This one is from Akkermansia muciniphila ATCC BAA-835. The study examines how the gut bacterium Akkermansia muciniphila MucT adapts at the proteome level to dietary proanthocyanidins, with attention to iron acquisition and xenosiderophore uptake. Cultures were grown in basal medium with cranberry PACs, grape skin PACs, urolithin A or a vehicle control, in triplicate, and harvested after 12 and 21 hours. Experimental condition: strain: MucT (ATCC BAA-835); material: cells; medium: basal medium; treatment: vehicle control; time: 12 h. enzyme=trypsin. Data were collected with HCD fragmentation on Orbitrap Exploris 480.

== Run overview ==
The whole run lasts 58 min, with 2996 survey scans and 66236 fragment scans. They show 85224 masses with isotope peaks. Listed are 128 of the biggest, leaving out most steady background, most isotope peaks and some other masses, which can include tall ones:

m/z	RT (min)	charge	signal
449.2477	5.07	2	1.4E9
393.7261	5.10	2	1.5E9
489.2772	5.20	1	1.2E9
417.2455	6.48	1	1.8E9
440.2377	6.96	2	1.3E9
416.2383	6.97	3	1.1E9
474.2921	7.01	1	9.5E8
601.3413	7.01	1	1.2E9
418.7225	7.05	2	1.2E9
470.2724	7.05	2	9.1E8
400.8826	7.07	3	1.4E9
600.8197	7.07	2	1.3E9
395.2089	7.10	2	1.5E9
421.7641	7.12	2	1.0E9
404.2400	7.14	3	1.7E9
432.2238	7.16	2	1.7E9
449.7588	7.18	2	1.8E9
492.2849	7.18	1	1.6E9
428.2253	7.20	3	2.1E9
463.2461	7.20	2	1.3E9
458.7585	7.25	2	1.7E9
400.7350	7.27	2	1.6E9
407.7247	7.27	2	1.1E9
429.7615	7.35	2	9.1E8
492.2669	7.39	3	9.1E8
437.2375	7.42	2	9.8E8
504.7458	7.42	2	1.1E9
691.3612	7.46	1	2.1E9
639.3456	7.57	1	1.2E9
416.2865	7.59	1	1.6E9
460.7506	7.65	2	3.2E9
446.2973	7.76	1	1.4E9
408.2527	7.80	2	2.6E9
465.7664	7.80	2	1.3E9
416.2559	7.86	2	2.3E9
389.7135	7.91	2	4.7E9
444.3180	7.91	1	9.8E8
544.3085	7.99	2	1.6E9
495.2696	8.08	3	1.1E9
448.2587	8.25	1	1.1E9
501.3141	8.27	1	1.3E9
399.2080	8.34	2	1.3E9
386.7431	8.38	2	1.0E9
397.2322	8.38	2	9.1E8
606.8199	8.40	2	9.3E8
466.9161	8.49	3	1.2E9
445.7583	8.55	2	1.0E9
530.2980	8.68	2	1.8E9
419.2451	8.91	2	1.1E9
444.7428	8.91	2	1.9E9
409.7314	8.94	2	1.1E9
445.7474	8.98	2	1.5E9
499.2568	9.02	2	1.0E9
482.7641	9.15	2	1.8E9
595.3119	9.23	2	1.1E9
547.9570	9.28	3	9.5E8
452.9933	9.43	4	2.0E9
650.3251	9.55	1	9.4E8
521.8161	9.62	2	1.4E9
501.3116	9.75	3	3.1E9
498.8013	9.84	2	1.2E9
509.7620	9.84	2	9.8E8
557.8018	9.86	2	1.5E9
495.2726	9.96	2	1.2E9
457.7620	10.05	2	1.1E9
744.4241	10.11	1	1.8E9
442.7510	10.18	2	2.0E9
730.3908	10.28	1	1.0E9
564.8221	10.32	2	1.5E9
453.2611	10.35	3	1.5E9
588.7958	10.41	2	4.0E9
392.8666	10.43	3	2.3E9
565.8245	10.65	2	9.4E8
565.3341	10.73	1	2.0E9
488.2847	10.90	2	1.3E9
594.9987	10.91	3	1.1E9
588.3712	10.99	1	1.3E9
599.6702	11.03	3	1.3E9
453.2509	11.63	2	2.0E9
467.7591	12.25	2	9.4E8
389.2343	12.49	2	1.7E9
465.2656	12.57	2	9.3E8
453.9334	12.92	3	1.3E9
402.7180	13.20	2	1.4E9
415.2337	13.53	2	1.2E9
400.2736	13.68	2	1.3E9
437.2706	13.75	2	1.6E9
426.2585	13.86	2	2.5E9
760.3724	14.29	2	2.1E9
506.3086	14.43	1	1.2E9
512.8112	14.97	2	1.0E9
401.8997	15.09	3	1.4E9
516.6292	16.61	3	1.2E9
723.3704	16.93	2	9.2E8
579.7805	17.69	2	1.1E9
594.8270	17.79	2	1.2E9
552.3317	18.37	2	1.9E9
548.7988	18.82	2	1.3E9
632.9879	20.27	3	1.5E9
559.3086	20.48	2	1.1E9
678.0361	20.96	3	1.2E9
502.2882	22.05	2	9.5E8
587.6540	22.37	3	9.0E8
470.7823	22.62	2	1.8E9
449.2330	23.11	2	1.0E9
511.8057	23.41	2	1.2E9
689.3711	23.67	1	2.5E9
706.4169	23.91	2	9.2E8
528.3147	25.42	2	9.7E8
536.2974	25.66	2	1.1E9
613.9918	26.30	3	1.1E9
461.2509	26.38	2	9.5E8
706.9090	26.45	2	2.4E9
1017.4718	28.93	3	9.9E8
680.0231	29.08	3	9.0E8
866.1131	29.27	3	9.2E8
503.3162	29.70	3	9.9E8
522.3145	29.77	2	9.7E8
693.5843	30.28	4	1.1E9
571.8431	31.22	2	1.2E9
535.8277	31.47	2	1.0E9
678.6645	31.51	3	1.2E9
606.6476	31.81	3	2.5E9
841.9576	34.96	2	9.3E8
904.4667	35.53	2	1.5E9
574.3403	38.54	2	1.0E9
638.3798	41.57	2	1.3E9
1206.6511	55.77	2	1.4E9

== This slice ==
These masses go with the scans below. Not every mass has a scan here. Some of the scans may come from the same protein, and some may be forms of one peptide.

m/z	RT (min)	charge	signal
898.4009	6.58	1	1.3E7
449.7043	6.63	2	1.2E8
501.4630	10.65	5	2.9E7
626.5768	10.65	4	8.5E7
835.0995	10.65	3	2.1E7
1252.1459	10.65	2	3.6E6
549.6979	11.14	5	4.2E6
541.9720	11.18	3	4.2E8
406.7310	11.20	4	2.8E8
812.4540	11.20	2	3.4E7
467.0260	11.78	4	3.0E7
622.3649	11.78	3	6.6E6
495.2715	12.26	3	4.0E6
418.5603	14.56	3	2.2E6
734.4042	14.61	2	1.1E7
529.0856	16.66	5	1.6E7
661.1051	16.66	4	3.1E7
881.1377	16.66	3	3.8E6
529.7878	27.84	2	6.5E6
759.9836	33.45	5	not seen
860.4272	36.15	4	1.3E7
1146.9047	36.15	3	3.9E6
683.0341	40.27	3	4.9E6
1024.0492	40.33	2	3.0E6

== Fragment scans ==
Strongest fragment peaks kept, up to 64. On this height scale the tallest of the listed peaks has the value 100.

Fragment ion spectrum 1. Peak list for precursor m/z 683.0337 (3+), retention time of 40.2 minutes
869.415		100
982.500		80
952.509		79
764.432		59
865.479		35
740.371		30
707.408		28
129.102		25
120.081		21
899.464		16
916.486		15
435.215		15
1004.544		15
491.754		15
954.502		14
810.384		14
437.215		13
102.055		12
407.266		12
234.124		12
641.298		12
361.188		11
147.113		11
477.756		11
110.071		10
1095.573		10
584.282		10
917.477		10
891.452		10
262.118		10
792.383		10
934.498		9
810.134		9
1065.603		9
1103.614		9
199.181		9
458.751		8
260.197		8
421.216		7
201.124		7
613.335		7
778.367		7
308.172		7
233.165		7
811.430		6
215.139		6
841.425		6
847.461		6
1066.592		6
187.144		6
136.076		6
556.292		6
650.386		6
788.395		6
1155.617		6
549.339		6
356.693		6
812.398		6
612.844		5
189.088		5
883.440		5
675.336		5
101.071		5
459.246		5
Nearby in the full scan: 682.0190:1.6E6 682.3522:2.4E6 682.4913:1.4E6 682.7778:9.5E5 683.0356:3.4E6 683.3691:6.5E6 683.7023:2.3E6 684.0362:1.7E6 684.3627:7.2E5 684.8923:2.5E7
Ion assignments: 102.055 (Imm-E), 110.071 (Imm-H), 120.081 (Imm-F), 129.102 (y1-H2O), 147.113 (y1), 189.088 (ST internal), 201.124 (IS internal), 260.197 (y2), 308.172 (b3), 407.266 (y3), 435.215 (b8++), 437.215 (b4), 491.754 (b9++), 549.339 (y5), 556.292 (a5), 584.282 (b5), 641.298 (b6), 650.386 (y6), 707.408 (y7), 740.371 (b7), 764.432 (y8), 841.425 (a8), 847.461 (y9-H2O), 865.479 (y9), 869.415 (b8), 934.498 (y10-H2O), 952.509 (y10), 954.502 (a9), 982.500 (b9), 1065.603 (y11), 1095.573 (b10)
Best candidate: GLHEFGVELISTGGTAAFLK
Certainty: very strong, 99%
Source protein: Bifunctional purine biosynthesis protein PurH (purH, B2URE6)

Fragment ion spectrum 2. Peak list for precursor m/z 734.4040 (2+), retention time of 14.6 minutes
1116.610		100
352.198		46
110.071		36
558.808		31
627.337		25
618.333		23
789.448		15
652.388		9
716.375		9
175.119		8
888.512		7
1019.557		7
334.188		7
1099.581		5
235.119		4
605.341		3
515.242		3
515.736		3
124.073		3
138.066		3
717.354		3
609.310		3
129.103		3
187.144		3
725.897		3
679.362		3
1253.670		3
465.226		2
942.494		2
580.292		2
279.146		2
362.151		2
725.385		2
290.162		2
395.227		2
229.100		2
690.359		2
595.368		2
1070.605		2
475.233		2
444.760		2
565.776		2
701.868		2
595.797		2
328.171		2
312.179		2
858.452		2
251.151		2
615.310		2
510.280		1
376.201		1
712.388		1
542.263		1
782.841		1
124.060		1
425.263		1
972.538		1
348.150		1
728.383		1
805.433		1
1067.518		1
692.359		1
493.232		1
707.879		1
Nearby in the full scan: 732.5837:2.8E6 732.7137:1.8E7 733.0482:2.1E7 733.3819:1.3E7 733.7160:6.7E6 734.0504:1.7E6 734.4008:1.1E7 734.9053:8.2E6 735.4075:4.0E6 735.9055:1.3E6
Ion assignments: 110.071 (Imm-H), 175.119 (y1), 187.144 (a2), 229.100 (PM internal), 235.119 (HP internal), 251.151 (LH internal), 312.179 (y2), 328.171 (PMV internal), 334.188 (b3-H2O), 352.198 (b3), 395.227 (y7++), 425.263 (y3), 444.760 (y8++), 465.226 (HPMV internal), 510.280 (y9++), 558.808 (y10++), 580.292 (b5), 595.368 (y5), 627.337 (y11++), 652.388 (y6), 679.362 (b6), 725.897 (parent-NH3++), 789.448 (y7), 888.512 (y8), 1019.557 (y9), 1099.581 (y10-NH3), 1116.610 (y10), 1253.670 (y11)
Best candidate: TLHPMVHGGLLHR
Certainty: very strong, 99%
Source protein: Bifunctional purine biosynthesis protein PurH (purH, B2URE6)

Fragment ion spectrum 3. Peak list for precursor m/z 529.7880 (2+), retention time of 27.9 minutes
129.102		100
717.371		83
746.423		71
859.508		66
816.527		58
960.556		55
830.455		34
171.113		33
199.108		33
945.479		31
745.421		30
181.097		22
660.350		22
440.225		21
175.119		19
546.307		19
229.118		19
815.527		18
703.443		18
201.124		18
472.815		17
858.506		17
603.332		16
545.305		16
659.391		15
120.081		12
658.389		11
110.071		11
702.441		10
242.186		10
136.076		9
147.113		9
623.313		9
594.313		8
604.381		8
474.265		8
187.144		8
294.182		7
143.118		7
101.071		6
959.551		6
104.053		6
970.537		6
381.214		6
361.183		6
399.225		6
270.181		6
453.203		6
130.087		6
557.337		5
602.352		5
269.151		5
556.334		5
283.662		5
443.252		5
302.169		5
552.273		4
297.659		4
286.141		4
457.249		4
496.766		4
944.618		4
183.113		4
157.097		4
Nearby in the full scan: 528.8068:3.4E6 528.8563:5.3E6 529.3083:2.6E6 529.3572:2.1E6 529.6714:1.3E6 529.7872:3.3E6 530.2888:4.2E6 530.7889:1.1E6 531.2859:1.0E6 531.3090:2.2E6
Ion assignments: 104.053 (Imm-M), 175.119 (y1), 201.124 (a2), 229.118 (b2), 286.141 (DIG internal), 302.169 (y5++), 381.214 (b4-H2O), 399.225 (b4), 603.332 (y5), 660.350 (y6), 717.371 (y7), 830.455 (y8), 945.479 (y9)
Best candidate: IDIGGPSMLR
Certainty: very strong, 99%
Source protein: Bifunctional purine biosynthesis protein PurH (purH, B2URE6)
Likely interfering peptide: PTISLALGER (2+), giving 199.108 (b2), 361.183 (y3), 474.265 (y4), 545.305 (y5), 658.389 (y6), 745.421 (y7), 858.506 (y8), 959.551 (y9)

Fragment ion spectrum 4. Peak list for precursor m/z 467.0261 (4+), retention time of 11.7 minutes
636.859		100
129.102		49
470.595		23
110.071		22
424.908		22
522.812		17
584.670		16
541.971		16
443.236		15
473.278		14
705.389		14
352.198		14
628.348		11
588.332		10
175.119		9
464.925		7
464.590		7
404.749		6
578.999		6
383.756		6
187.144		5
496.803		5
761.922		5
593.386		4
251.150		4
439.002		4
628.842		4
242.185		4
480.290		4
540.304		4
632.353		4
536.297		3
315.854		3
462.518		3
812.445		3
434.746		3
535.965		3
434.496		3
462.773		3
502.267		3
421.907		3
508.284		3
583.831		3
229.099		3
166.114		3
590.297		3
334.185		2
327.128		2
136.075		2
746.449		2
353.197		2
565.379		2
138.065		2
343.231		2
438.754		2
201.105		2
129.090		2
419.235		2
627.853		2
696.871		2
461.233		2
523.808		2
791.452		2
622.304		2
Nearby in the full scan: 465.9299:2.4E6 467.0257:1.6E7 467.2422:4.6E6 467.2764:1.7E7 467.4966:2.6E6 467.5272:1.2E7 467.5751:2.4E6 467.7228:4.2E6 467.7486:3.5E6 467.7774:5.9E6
Ion assignments: 110.071 (Imm-H), 166.114 (y2++), 175.119 (y1), 201.105 (PM-CO internal), 229.099 (PM internal), 242.185 (b2), 251.150 (LH internal), 315.854 (y8+++), 334.185 (TLH-H2O internal), 343.231 (b3), 352.198 (TLH internal), 404.749 (y7++), 424.908 (y11+++), 438.754 (y15++++), 462.518 (parent-H2O++++), 462.773 (parent-NH3++++), 470.595 (y12+++), 473.278 (y8++), 480.290 (KTLH internal), 508.284 (y13+++), 522.812 (y9++), 541.971 (y14+++), 584.670 (y15+++), 588.332 (y10++), 628.348 (y11-NH3++), 636.859 (y11++), 696.871 (y12-NH3++), 705.389 (y12++), 761.922 (y13++)
Best candidate: LKTLHPMVHGGLLHRR
Certainty: very strong, 99%
Source protein: Bifunctional purine biosynthesis protein PurH (purH, B2URE6)

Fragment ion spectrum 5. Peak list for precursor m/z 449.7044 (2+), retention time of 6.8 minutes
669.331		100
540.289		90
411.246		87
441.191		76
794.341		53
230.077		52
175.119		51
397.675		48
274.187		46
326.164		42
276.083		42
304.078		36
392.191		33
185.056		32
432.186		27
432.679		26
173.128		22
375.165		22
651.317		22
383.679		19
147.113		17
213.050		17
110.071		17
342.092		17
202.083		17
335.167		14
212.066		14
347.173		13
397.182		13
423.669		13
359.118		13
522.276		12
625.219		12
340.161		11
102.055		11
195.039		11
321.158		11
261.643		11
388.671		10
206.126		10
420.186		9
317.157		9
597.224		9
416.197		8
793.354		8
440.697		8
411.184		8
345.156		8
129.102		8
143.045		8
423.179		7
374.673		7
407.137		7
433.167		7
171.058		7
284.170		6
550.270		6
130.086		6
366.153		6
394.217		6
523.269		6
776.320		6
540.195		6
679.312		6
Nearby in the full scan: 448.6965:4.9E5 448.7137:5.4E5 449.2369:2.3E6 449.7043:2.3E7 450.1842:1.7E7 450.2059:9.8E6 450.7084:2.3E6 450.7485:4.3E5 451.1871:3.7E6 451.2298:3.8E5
Ion assignments: 102.055 (Imm-E), 110.071 (Imm-H), 175.119 (y1), 202.083 (a2), 212.066 (b2-H2O), 213.050 (b2-NH3), 230.077 (b2), 261.643 (y4-H2O++), 274.187 (y2), 326.164 (y5-H2O++), 335.167 (y5++), 342.092 (b3-NH3), 359.118 (b3), 383.679 (y6-NH3++), 392.191 (y6++), 394.217 (y3-NH3), 411.246 (y3), 440.697 (parent-H2O++), 441.191 (parent-NH3++), 522.276 (y4-H2O), 540.289 (y4), 597.224 (a5), 625.219 (b5), 651.317 (y5-H2O), 669.331 (y5)
Best candidate: DNEEHVR
Certainty: very strong, 99%
Source protein: Bifunctional purine biosynthesis protein PurH (purH, B2URE6)

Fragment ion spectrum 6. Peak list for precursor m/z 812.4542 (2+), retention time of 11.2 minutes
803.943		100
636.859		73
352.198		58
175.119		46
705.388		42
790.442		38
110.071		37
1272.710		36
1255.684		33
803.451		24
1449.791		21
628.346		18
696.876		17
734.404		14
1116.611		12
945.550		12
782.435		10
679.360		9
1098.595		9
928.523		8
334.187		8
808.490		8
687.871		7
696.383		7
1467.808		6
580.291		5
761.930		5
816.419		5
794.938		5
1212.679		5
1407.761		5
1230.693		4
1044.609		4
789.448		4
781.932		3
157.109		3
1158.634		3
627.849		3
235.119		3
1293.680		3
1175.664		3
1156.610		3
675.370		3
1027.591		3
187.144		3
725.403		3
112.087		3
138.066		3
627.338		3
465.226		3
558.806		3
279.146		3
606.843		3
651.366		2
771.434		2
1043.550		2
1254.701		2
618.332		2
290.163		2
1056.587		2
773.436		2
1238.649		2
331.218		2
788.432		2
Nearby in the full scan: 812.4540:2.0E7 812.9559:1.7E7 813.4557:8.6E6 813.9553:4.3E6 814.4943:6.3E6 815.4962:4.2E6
Compared with scan 2, this peptide measures about 156.10 Da heavier. Recurring here: scan 2's b3, b5, b6 and y1. Shifted by that mass: that scan's y6 to 808.490 (y7 here), y7 to 945.550 (y8 here), y8 to 1044.609 (y9 here), y9 to 1175.664 (y10 here), y10 to 1272.710 (y11 here).
Ion assignments: 110.071 (Imm-H), 112.087 (Imm-R-NH3), 157.109 (y1-H2O), 175.119 (y1), 187.144 (a2), 235.119 (HP internal), 331.218 (y2), 334.187 (b3-H2O), 352.198 (b3), 465.226 (HPMV internal), 580.291 (b5), 628.346 (y11-NH3++), 636.859 (y11++), 651.366 (a6), 679.360 (b6), 696.876 (y12-NH3++), 705.388 (y12++), 725.403 (b13++), 761.930 (y13++), 803.451 (parent-H2O++), 803.943 (parent-NH3++), 808.490 (y7), 816.419 (b7), 928.523 (y8-NH3), 945.550 (y8), 1027.591 (y9-NH3), 1043.550 (b10), 1044.609 (y9), 1158.634 (y10-NH3), 1175.664 (y10), 1255.684 (y11-NH3), 1272.710 (y11), 1293.680 (b12), 1449.791 (b13)
Best candidate: TLHPMVHGGLLHRR
Certainty: very strong, 99%
Source protein: Bifunctional purine biosynthesis protein PurH (purH, B2URE6)

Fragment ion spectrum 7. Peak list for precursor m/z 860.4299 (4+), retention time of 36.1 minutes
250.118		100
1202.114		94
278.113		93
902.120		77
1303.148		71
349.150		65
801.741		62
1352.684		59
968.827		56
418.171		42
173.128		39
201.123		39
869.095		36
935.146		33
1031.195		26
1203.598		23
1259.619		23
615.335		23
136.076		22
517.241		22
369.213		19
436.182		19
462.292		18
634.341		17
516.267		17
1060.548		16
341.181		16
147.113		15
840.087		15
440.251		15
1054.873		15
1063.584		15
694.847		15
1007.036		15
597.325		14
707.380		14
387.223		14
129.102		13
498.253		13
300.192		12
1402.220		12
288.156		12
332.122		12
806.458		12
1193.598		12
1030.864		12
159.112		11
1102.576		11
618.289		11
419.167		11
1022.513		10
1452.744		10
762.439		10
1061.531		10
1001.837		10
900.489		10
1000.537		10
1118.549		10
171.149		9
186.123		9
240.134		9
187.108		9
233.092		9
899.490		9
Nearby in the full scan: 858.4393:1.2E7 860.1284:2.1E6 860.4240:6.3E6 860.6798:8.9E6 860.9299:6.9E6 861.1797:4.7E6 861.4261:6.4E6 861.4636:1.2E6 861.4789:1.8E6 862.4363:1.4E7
Ion assignments: 129.102 (y1-H2O), 136.076 (Imm-Y), 147.113 (y1), 159.112 (SV-CO internal), 173.128 (VT-CO internal), 186.123 (KG internal), 187.108 (SV internal), 201.123 (VT internal), 250.118 (a2), 278.113 (b2), 288.156 (SVT internal), 300.192 (VTV internal), 332.122 (b3-NH3), 349.150 (b3), 387.223 (SVTV internal), 418.171 (b4-H2O), 436.182 (b4), 462.292 (y4), 517.241 (b5-H2O), 618.289 (b6-H2O), 634.341 (y6), 694.847 (y12++), 762.439 (y7), 801.741 (y21+++), 840.087 (y22+++), 869.095 (y23+++), 899.490 (y8), 900.489 (y8 iso1), 902.120 (y24+++), 935.146 (y25+++), 968.827 (y26+++), 1000.537 (y9), 1001.837 (y27+++), 1030.864 (y28+++), 1031.195 (y28+++ iso1), 1060.548 (y18++), 1193.598 (y21-NH3++), 1202.114 (y21++), 1259.619 (y11), 1303.148 (y23++), 1352.684 (y24++), 1402.220 (y25++), 1452.744 (y26++)
Best candidate: NYASVTVVSDPADYARILDEMQTHKGDTTLK
Certainty: very strong, 99%
Source protein: Bifunctional purine biosynthesis protein PurH (purH, B2URE6)

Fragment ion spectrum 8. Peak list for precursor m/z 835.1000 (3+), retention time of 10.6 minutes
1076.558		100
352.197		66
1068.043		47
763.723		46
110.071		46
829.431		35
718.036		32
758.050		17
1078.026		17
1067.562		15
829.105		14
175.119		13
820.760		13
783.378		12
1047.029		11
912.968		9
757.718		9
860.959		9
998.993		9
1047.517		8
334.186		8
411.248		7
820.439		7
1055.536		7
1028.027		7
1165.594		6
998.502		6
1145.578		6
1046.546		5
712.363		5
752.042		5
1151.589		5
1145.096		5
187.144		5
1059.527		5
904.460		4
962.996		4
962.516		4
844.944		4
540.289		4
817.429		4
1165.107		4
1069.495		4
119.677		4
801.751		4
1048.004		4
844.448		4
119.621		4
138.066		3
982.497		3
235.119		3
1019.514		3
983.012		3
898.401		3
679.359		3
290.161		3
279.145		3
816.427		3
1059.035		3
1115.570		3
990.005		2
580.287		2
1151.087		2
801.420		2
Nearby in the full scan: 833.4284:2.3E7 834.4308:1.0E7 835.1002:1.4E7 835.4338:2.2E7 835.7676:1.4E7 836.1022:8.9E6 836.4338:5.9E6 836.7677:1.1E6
Compared with scan 6, this peptide measures about 879.38 Da heavier. Shared peaks include that scan's b3, b5, b6, b7 and y1. Shifted by that mass, divided by the ion's charge: that scan's b13++ to 1165.107 (b20++ here), y11++ to 1076.558 (y18++ here), y12++ to 1145.096 (y19++ here).
Ion assignments: 110.071 (Imm-H), 175.119 (y1), 187.144 (a2), 235.119 (HP internal), 334.186 (b3-H2O), 352.197 (b3), 411.248 (y3), 540.289 (y4), 580.287 (b5), 679.359 (b6), 718.036 (y18+++), 763.723 (y19+++), 783.378 (y6), 801.420 (y20+++), 801.751 (y20+++ iso1), 816.427 (b7), 829.105 (parent-H2O+++), 829.431 (parent-NH3+++), 844.448 (y14++), 844.944 (y14++ iso1), 860.959 (b15++), 898.401 (y7), 904.460 (y15-NH3++), 912.968 (y15++), 962.516 (y16++), 982.497 (b17++), 1019.514 (y17-NH3++), 1028.027 (y17++), 1047.029 (b18++), 1067.562 (y18-H2O++), 1068.043 (y18-NH3++), 1076.558 (y18++), 1115.570 (b19++), 1145.096 (y19++), 1165.107 (b20++)
Best candidate: TLHPMVHGGLLHRRDNEEHVR
Certainty: very strong, 99%
Source protein: Bifunctional purine biosynthesis protein PurH (purH, B2URE6)

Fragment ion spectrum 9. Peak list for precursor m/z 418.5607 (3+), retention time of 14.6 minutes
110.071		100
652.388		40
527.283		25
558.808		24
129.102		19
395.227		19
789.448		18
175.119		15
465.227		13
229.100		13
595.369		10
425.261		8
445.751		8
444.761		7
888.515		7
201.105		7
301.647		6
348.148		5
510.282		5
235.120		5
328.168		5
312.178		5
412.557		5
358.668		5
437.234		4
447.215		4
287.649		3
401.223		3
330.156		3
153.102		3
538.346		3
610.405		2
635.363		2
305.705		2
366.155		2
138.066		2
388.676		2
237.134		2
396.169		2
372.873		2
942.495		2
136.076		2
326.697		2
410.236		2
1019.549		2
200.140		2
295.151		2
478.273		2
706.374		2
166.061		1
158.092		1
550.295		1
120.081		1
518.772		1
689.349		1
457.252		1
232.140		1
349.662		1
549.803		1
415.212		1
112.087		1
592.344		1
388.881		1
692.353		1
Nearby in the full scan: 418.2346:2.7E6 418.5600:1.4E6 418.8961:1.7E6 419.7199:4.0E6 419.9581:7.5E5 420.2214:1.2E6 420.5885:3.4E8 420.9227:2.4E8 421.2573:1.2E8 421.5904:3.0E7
Against scan 2, this peptide measures about 214.13 Da lighter. The peaks in common include that scan's y6, y7, y7++, y8, y8++, y9, y9++ and y10++. Moved by the same mass: scan 2's b5 to 366.155 (b3 here), b6 to 465.227 (b4 here).
Ion assignments: 110.071 (Imm-H), 112.087 (Imm-R-NH3), 158.092 (y1-NH3), 175.119 (y1), 201.105 (PM-CO internal), 229.100 (PM internal), 235.120 (b2), 237.134 (VH internal), 295.151 (y2-NH3), 301.647 (b5++), 312.178 (y2), 326.697 (y6++), 328.168 (PMV internal), 330.156 (b6++), 348.148 (b3-H2O), 349.662 (b7-H2O++), 358.668 (b7++), 366.155 (b3), 372.873 (y10+++), 395.227 (y7++), 412.557 (parent-H2O+++), 415.212 (b8++), 425.261 (y3), 437.234 (a4), 444.761 (y8++), 447.215 (b4-H2O), 465.227 (b4), 510.282 (y9++), 538.346 (y4), 550.295 (y10-NH3++), 558.808 (y10++), 595.369 (y5), 635.363 (y6-NH3), 652.388 (y6), 789.448 (y7), 888.515 (y8), 942.495 (b9), 1019.549 (y9)
Best candidate: HPMVHGGLLHR
Certainty: very strong, 99%
Source protein: Bifunctional purine biosynthesis protein PurH (purH, B2URE6)

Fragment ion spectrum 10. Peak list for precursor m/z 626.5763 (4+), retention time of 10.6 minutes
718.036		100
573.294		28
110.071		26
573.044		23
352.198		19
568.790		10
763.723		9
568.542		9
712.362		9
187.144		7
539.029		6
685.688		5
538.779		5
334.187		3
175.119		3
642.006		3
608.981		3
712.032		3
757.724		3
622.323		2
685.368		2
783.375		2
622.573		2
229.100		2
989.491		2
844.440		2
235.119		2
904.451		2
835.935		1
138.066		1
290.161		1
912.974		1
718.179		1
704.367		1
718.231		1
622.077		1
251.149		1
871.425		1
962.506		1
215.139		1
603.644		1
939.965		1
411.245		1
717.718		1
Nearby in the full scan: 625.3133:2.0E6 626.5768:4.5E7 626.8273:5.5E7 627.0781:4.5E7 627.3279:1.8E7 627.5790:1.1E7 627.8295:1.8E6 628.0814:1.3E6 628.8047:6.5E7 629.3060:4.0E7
The same neutral mass as scan 8, at another charge and at about the same time. The peaks in common include that scan's y1, y3, y6, y14++, y15++, y16++, y18+++ and y19+++.
Ion assignments: 110.071 (Imm-H), 175.119 (y1), 187.144 (a2), 215.139 (b2), 229.100 (PM internal), 235.119 (HP internal), 251.149 (LH internal), 334.187 (b3-H2O), 352.198 (b3), 411.245 (y3), 538.779 (y18++++), 539.029 (y18++++ iso1), 573.044 (y19++++), 573.294 (y19++++ iso1), 608.981 (y15+++), 622.077 (parent-H2O++++), 622.323 (parent-NH3++++), 622.573 (parent-NH3++++ iso1), 642.006 (y16+++), 685.688 (y17+++), 718.036 (y18+++), 763.723 (y19+++), 783.375 (y6), 835.935 (y14-NH3++), 844.440 (y14++), 904.451 (y15-NH3++), 912.974 (y15++), 962.506 (y16++)
Best candidate: TLHPMVHGGLLHRRDNEEHVR
Certainty: strong, 90%
Source protein: Bifunctional purine biosynthesis protein PurH (purH, B2URE6)

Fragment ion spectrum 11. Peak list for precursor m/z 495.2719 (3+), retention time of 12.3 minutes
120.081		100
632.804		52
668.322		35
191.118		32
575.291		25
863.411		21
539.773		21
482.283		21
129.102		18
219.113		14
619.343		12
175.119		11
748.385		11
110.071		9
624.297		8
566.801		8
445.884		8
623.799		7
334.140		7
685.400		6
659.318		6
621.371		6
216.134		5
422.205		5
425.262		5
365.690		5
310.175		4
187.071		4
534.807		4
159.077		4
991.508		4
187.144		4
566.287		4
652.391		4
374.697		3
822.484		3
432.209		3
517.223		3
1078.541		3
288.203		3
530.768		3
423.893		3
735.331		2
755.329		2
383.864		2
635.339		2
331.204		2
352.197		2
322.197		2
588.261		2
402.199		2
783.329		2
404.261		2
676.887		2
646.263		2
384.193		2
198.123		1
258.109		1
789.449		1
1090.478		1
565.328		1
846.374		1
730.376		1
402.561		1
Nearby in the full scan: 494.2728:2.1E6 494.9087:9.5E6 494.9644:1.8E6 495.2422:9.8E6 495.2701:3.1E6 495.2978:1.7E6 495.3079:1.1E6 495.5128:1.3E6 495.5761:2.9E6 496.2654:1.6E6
Relative to scan 2, the neutral mass is about 16.00 Da heavier. Recurring here: scan 2's b3, y1, y3, y6 and y7. Shifted by that mass, divided by the ion's charge: that scan's y10++ to 566.801, y11++ to 635.339.
Ion assignments: 110.071 (Imm-H), 175.119 (y1), 187.144 (a2), 352.197 (b3), 423.893 (y11+++), 425.262 (y3), 534.807 (y10-CH4SO++), 566.801 (y10++), 635.339 (y11++), 652.391 (y6), 789.449 (y7)
Best candidate: TLHPM(+15.99)VHGGLLHR
Certainty: strong, 90%
Source protein: Bifunctional purine biosynthesis protein PurH (purH, B2URE6)

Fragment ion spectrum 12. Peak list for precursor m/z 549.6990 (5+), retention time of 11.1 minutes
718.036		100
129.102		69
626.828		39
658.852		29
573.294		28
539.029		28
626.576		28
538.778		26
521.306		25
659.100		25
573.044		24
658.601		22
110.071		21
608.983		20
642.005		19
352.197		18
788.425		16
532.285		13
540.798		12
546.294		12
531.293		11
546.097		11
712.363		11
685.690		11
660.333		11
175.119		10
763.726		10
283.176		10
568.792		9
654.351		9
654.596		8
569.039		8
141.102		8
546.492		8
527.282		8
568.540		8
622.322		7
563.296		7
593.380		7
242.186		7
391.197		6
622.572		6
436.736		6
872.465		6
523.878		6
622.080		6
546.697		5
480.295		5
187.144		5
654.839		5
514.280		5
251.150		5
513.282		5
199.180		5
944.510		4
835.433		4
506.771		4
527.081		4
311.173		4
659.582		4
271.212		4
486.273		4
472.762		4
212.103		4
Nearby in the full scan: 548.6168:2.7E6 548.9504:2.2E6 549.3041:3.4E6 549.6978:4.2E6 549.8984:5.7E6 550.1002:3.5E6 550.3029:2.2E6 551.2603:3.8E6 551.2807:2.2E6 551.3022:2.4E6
Compared with scan 8, the neutral mass is about 241.18 Da heavier. Shared peaks include scan 8's y1, y18+++ and y19+++. Moved by the same mass: scan 8's b3 to 593.380 (b5 here).
Ion assignments: 110.071 (Imm-H), 175.119 (y1), 242.186 (b2), 352.197 (TLH internal), 480.295 (KTLH internal), 527.081 (y22^5), 527.282 (y22^5 iso1), 546.097 (parent-H2O^5), 546.294 (parent-NH3^5), 546.492 (parent-NH3^5 iso1), 546.697 (parent-NH3^5 iso2), 563.296 (y14+++), 593.380 (b5), 608.983 (y15+++), 642.005 (y16+++), 685.690 (y17+++), 718.036 (y18+++), 763.726 (y19+++), 835.433 (y14-H2O++)
Best candidate: LKTLHPMVHGGLLHRRDNEEHVR
Certainty: strong, 90%
Source protein: Bifunctional purine biosynthesis protein PurH (purH, B2URE6)

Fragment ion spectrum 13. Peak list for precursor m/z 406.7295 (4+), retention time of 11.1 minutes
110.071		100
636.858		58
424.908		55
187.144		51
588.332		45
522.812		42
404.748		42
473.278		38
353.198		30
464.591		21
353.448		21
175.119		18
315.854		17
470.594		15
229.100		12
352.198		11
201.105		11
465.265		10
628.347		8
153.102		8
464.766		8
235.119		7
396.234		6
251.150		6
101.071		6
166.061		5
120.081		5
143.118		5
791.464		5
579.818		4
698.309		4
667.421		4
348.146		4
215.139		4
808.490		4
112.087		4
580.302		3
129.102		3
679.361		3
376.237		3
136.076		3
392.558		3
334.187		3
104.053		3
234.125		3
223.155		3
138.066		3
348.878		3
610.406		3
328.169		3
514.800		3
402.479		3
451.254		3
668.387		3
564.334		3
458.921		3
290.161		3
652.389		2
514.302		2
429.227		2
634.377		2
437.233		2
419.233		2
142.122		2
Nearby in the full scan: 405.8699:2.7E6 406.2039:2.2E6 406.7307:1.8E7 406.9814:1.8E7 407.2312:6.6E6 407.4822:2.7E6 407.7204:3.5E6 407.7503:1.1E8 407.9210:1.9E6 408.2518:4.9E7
The same neutral mass as scan 6, in a different charge state and at about the same time. Recurring here: that scan's b3, b6, y1, y7 and y11++.
Ion assignments: 104.053 (Imm-M), 110.071 (Imm-H), 112.087 (Imm-R-NH3), 175.119 (y1), 187.144 (a2), 201.105 (PM-CO internal), 215.139 (b2), 223.155 (LH-CO internal), 229.100 (PM internal), 235.119 (HP internal), 251.150 (LH internal), 315.854 (y8+++), 328.169 (PMV internal), 334.187 (b3-H2O), 348.878 (y9+++), 352.198 (b3), 353.198 (y12++++), 353.448 (y12++++ iso1), 376.237 (y6++), 392.558 (y10+++), 396.234 (y7-NH3++), 402.479 (parent-NH3++++), 404.748 (y7++), 424.908 (y11+++), 451.254 (y3-NH3), 464.766 (y8-NH3++), 470.594 (y12+++), 473.278 (y8++), 514.302 (y9-NH3++), 514.800 (y9-NH3++ iso1), 522.812 (y9++), 564.334 (y4-NH3), 579.818 (y10-NH3++), 588.332 (y10++), 628.347 (y11-NH3++), 636.858 (y11++), 679.361 (b6), 791.464 (y7-NH3), 808.490 (y7)
Best candidate: TLHPMVHGGLLHRR
Certainty: very strong, 99%
Source protein: Bifunctional purine biosynthesis protein PurH (purH, B2URE6)

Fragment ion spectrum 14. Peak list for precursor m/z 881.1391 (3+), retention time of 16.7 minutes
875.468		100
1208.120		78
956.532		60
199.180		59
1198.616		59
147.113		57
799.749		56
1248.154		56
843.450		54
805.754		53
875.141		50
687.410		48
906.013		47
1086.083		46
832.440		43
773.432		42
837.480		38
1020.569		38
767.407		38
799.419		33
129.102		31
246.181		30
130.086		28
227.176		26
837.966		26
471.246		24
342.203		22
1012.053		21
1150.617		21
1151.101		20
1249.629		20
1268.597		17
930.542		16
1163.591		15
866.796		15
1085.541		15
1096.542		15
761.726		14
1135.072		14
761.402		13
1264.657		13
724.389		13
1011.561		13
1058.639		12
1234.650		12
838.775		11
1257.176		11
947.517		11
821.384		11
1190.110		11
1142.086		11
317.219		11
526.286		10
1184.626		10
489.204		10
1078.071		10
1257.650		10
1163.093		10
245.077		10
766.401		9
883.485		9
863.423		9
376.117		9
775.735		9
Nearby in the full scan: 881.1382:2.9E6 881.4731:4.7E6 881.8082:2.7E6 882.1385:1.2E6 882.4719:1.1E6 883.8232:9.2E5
Ion assignments: 129.102 (y1-H2O), 130.086 (y1-NH3), 147.113 (y1), 199.180 (a2), 227.176 (b2), 245.077 (DE internal), 246.181 (y2), 317.219 (y3), 342.203 (b3), 376.117 (DEM internal), 471.246 (b4), 489.204 (LDEM internal), 687.410 (y12++), 767.407 (y20+++), 773.432 (y14++), 805.754 (y21+++), 837.480 (y15++), 843.450 (y22+++), 875.141 (parent-H2O+++), 875.468 (parent-NH3+++), 906.013 (y16++), 930.542 (y8), 956.532 (y17++), 1011.561 (y18-H2O++), 1012.053 (y18-NH3++), 1020.569 (y18++), 1058.639 (y9), 1086.083 (y19++), 1096.542 (b9), 1142.086 (y20-NH3++), 1150.617 (y20++), 1163.093 (b20++), 1163.591 (b20++ iso1), 1190.110 (b21-NH3++), 1198.616 (b21++), 1208.120 (y21++), 1248.154 (b22++), 1264.657 (y22++), 1268.597 (b11)
Best candidate: ILDEMQTHKGDTTLKTRENLAVK
Certainty: very strong, 99%
Source protein: Bifunctional purine biosynthesis protein PurH (purH, B2URE6)

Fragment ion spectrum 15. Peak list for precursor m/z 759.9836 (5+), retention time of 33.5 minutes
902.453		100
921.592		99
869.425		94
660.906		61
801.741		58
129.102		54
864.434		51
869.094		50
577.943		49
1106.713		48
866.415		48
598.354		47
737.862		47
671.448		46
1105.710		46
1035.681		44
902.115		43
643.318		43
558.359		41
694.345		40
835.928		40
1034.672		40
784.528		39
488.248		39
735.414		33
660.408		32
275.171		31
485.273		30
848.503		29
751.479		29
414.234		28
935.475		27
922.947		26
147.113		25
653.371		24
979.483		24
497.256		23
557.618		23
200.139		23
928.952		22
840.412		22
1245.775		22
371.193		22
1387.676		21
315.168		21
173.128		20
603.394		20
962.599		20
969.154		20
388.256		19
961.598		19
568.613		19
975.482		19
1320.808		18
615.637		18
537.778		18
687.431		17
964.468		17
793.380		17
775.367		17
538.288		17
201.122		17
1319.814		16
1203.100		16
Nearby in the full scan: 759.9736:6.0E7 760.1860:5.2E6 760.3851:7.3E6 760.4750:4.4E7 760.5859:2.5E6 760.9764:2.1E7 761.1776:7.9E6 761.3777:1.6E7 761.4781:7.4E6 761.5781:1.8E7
Relative to scan 7, the neutral mass is about 357.19 Da heavier. Shared peaks include scan 7's y1, y21+++, y23+++ and y24+++. Shifted by that mass: scan 7's b4 to 793.380 (b8 here).
Ion assignments: 129.102 (y1-H2O), 147.113 (y1), 488.248 (b10-H2O++), 497.256 (b10++), 793.380 (b8), 801.741 (y21+++), 869.094 (y23+++), 869.425 (y23+++ iso1), 902.115 (y24+++), 902.453 (y24+++ iso1)
Best candidate: SAAKNYASVTVVSDPADYARILDEMQTHKGDTTLK
Certainty: weak, 60%
Source protein: Bifunctional purine biosynthesis protein PurH (purH, B2URE6), if the peptide is right
Likely interfering peptide: AKDVALHIIGLLGAK (2+), giving 200.139 (b2), 275.171 (y3), 315.168 (b3), 388.256 (y4), 414.234 (b4), 485.273 (b5), 558.359 (y6), 598.354 (b6), 671.448 (y7), 735.414 (b7), 784.528 (y8), 848.503 (b8), 921.592 (y9), 1034.672 (y10), 1105.710 (y11), 1319.814 (y13)

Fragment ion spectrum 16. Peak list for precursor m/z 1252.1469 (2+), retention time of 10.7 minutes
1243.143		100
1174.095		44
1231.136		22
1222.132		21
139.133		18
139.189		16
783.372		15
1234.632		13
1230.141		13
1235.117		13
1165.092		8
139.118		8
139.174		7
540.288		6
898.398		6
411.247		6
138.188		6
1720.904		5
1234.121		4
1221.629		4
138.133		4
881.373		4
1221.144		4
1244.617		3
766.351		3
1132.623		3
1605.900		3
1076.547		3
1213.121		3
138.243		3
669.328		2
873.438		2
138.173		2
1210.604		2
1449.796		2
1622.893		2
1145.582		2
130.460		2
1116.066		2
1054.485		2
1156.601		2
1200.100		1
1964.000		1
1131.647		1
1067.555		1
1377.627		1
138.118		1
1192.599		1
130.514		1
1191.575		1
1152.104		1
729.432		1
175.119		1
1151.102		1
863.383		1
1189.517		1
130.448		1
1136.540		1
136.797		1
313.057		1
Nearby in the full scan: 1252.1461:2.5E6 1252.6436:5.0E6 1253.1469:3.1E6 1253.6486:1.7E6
The same neutral mass as scan 8, at another charge and at about the same time. Shared peaks include scan 8's b20++, y1, y3, y4, y6, y7 and y18++.
Ion assignments: 175.119 (y1), 411.247 (y3), 540.288 (y4), 669.328 (y5), 766.351 (y6-NH3), 783.372 (y6), 873.438 (b8), 881.373 (y7-NH3), 898.398 (y7), 1054.485 (y8), 1067.555 (y18-H2O++), 1076.547 (y18++), 1165.092 (b20++), 1192.599 (y9-H2O), 1210.604 (y9), 1243.143 (parent-H2O++), 1449.796 (b13), 1605.900 (b14), 1720.904 (b15), 1964.000 (b17)
Best candidate: TLHPMVHGGLLHRRDNEEHVR
Certainty: very strong, 99%
Source protein: Bifunctional purine biosynthesis protein PurH (purH, B2URE6)

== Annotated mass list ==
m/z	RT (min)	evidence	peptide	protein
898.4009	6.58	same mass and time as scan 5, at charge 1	DNEEHVR	purH
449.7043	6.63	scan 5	DNEEHVR	purH
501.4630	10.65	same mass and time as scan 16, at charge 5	TLHPMVHGGLLHRRDNEEHVR	purH
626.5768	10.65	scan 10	TLHPMVHGGLLHRRDNEEHVR	purH
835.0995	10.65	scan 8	TLHPMVHGGLLHRRDNEEHVR	purH
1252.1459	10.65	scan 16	TLHPMVHGGLLHRRDNEEHVR	purH
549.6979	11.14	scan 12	LKTLHPMVHGGLLHRRDNEEHVR	purH
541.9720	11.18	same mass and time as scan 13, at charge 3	TLHPMVHGGLLHRR	purH
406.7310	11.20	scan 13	TLHPMVHGGLLHRR	purH
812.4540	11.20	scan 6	TLHPMVHGGLLHRR	purH
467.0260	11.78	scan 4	LKTLHPMVHGGLLHRR	purH
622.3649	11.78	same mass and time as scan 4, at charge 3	LKTLHPMVHGGLLHRR	purH
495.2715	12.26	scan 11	TLHPM(+15.99)VHGGLLHR	purH
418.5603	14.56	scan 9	HPMVHGGLLHR	purH
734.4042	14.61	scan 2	TLHPMVHGGLLHR	purH
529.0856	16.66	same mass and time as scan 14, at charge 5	ILDEMQTHKGDTTLKTRENLAVK	purH
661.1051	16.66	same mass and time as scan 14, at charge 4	ILDEMQTHKGDTTLKTRENLAVK	purH
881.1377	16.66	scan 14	ILDEMQTHKGDTTLKTRENLAVK	purH
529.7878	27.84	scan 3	IDIGGPSMLR	purH
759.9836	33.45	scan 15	SAAKNYASVTVVSDPADYARILDEMQTHKGDTTLK (uncertain)	purH, if the peptide is right
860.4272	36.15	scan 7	NYASVTVVSDPADYARILDEMQTHKGDTTLK	purH
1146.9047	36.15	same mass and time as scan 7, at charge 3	NYASVTVVSDPADYARILDEMQTHKGDTTLK	purH
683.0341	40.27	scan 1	GLHEFGVELISTGGTAAFLK	purH
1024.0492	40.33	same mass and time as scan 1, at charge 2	GLHEFGVELISTGGTAAFLK	purH

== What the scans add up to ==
- Scans 1, 2, 3, 4, 5, 6, 7, 8, 9, 10, 11, 12, 13, 14 and 16: 11 peptides of Bifunctional purine biosynthesis protein PurH (purH, B2URE6). These scans cover residues 22-41, 64-86, 124-133 and 138-176 of its 515 residues. Scan 15 may belong here too.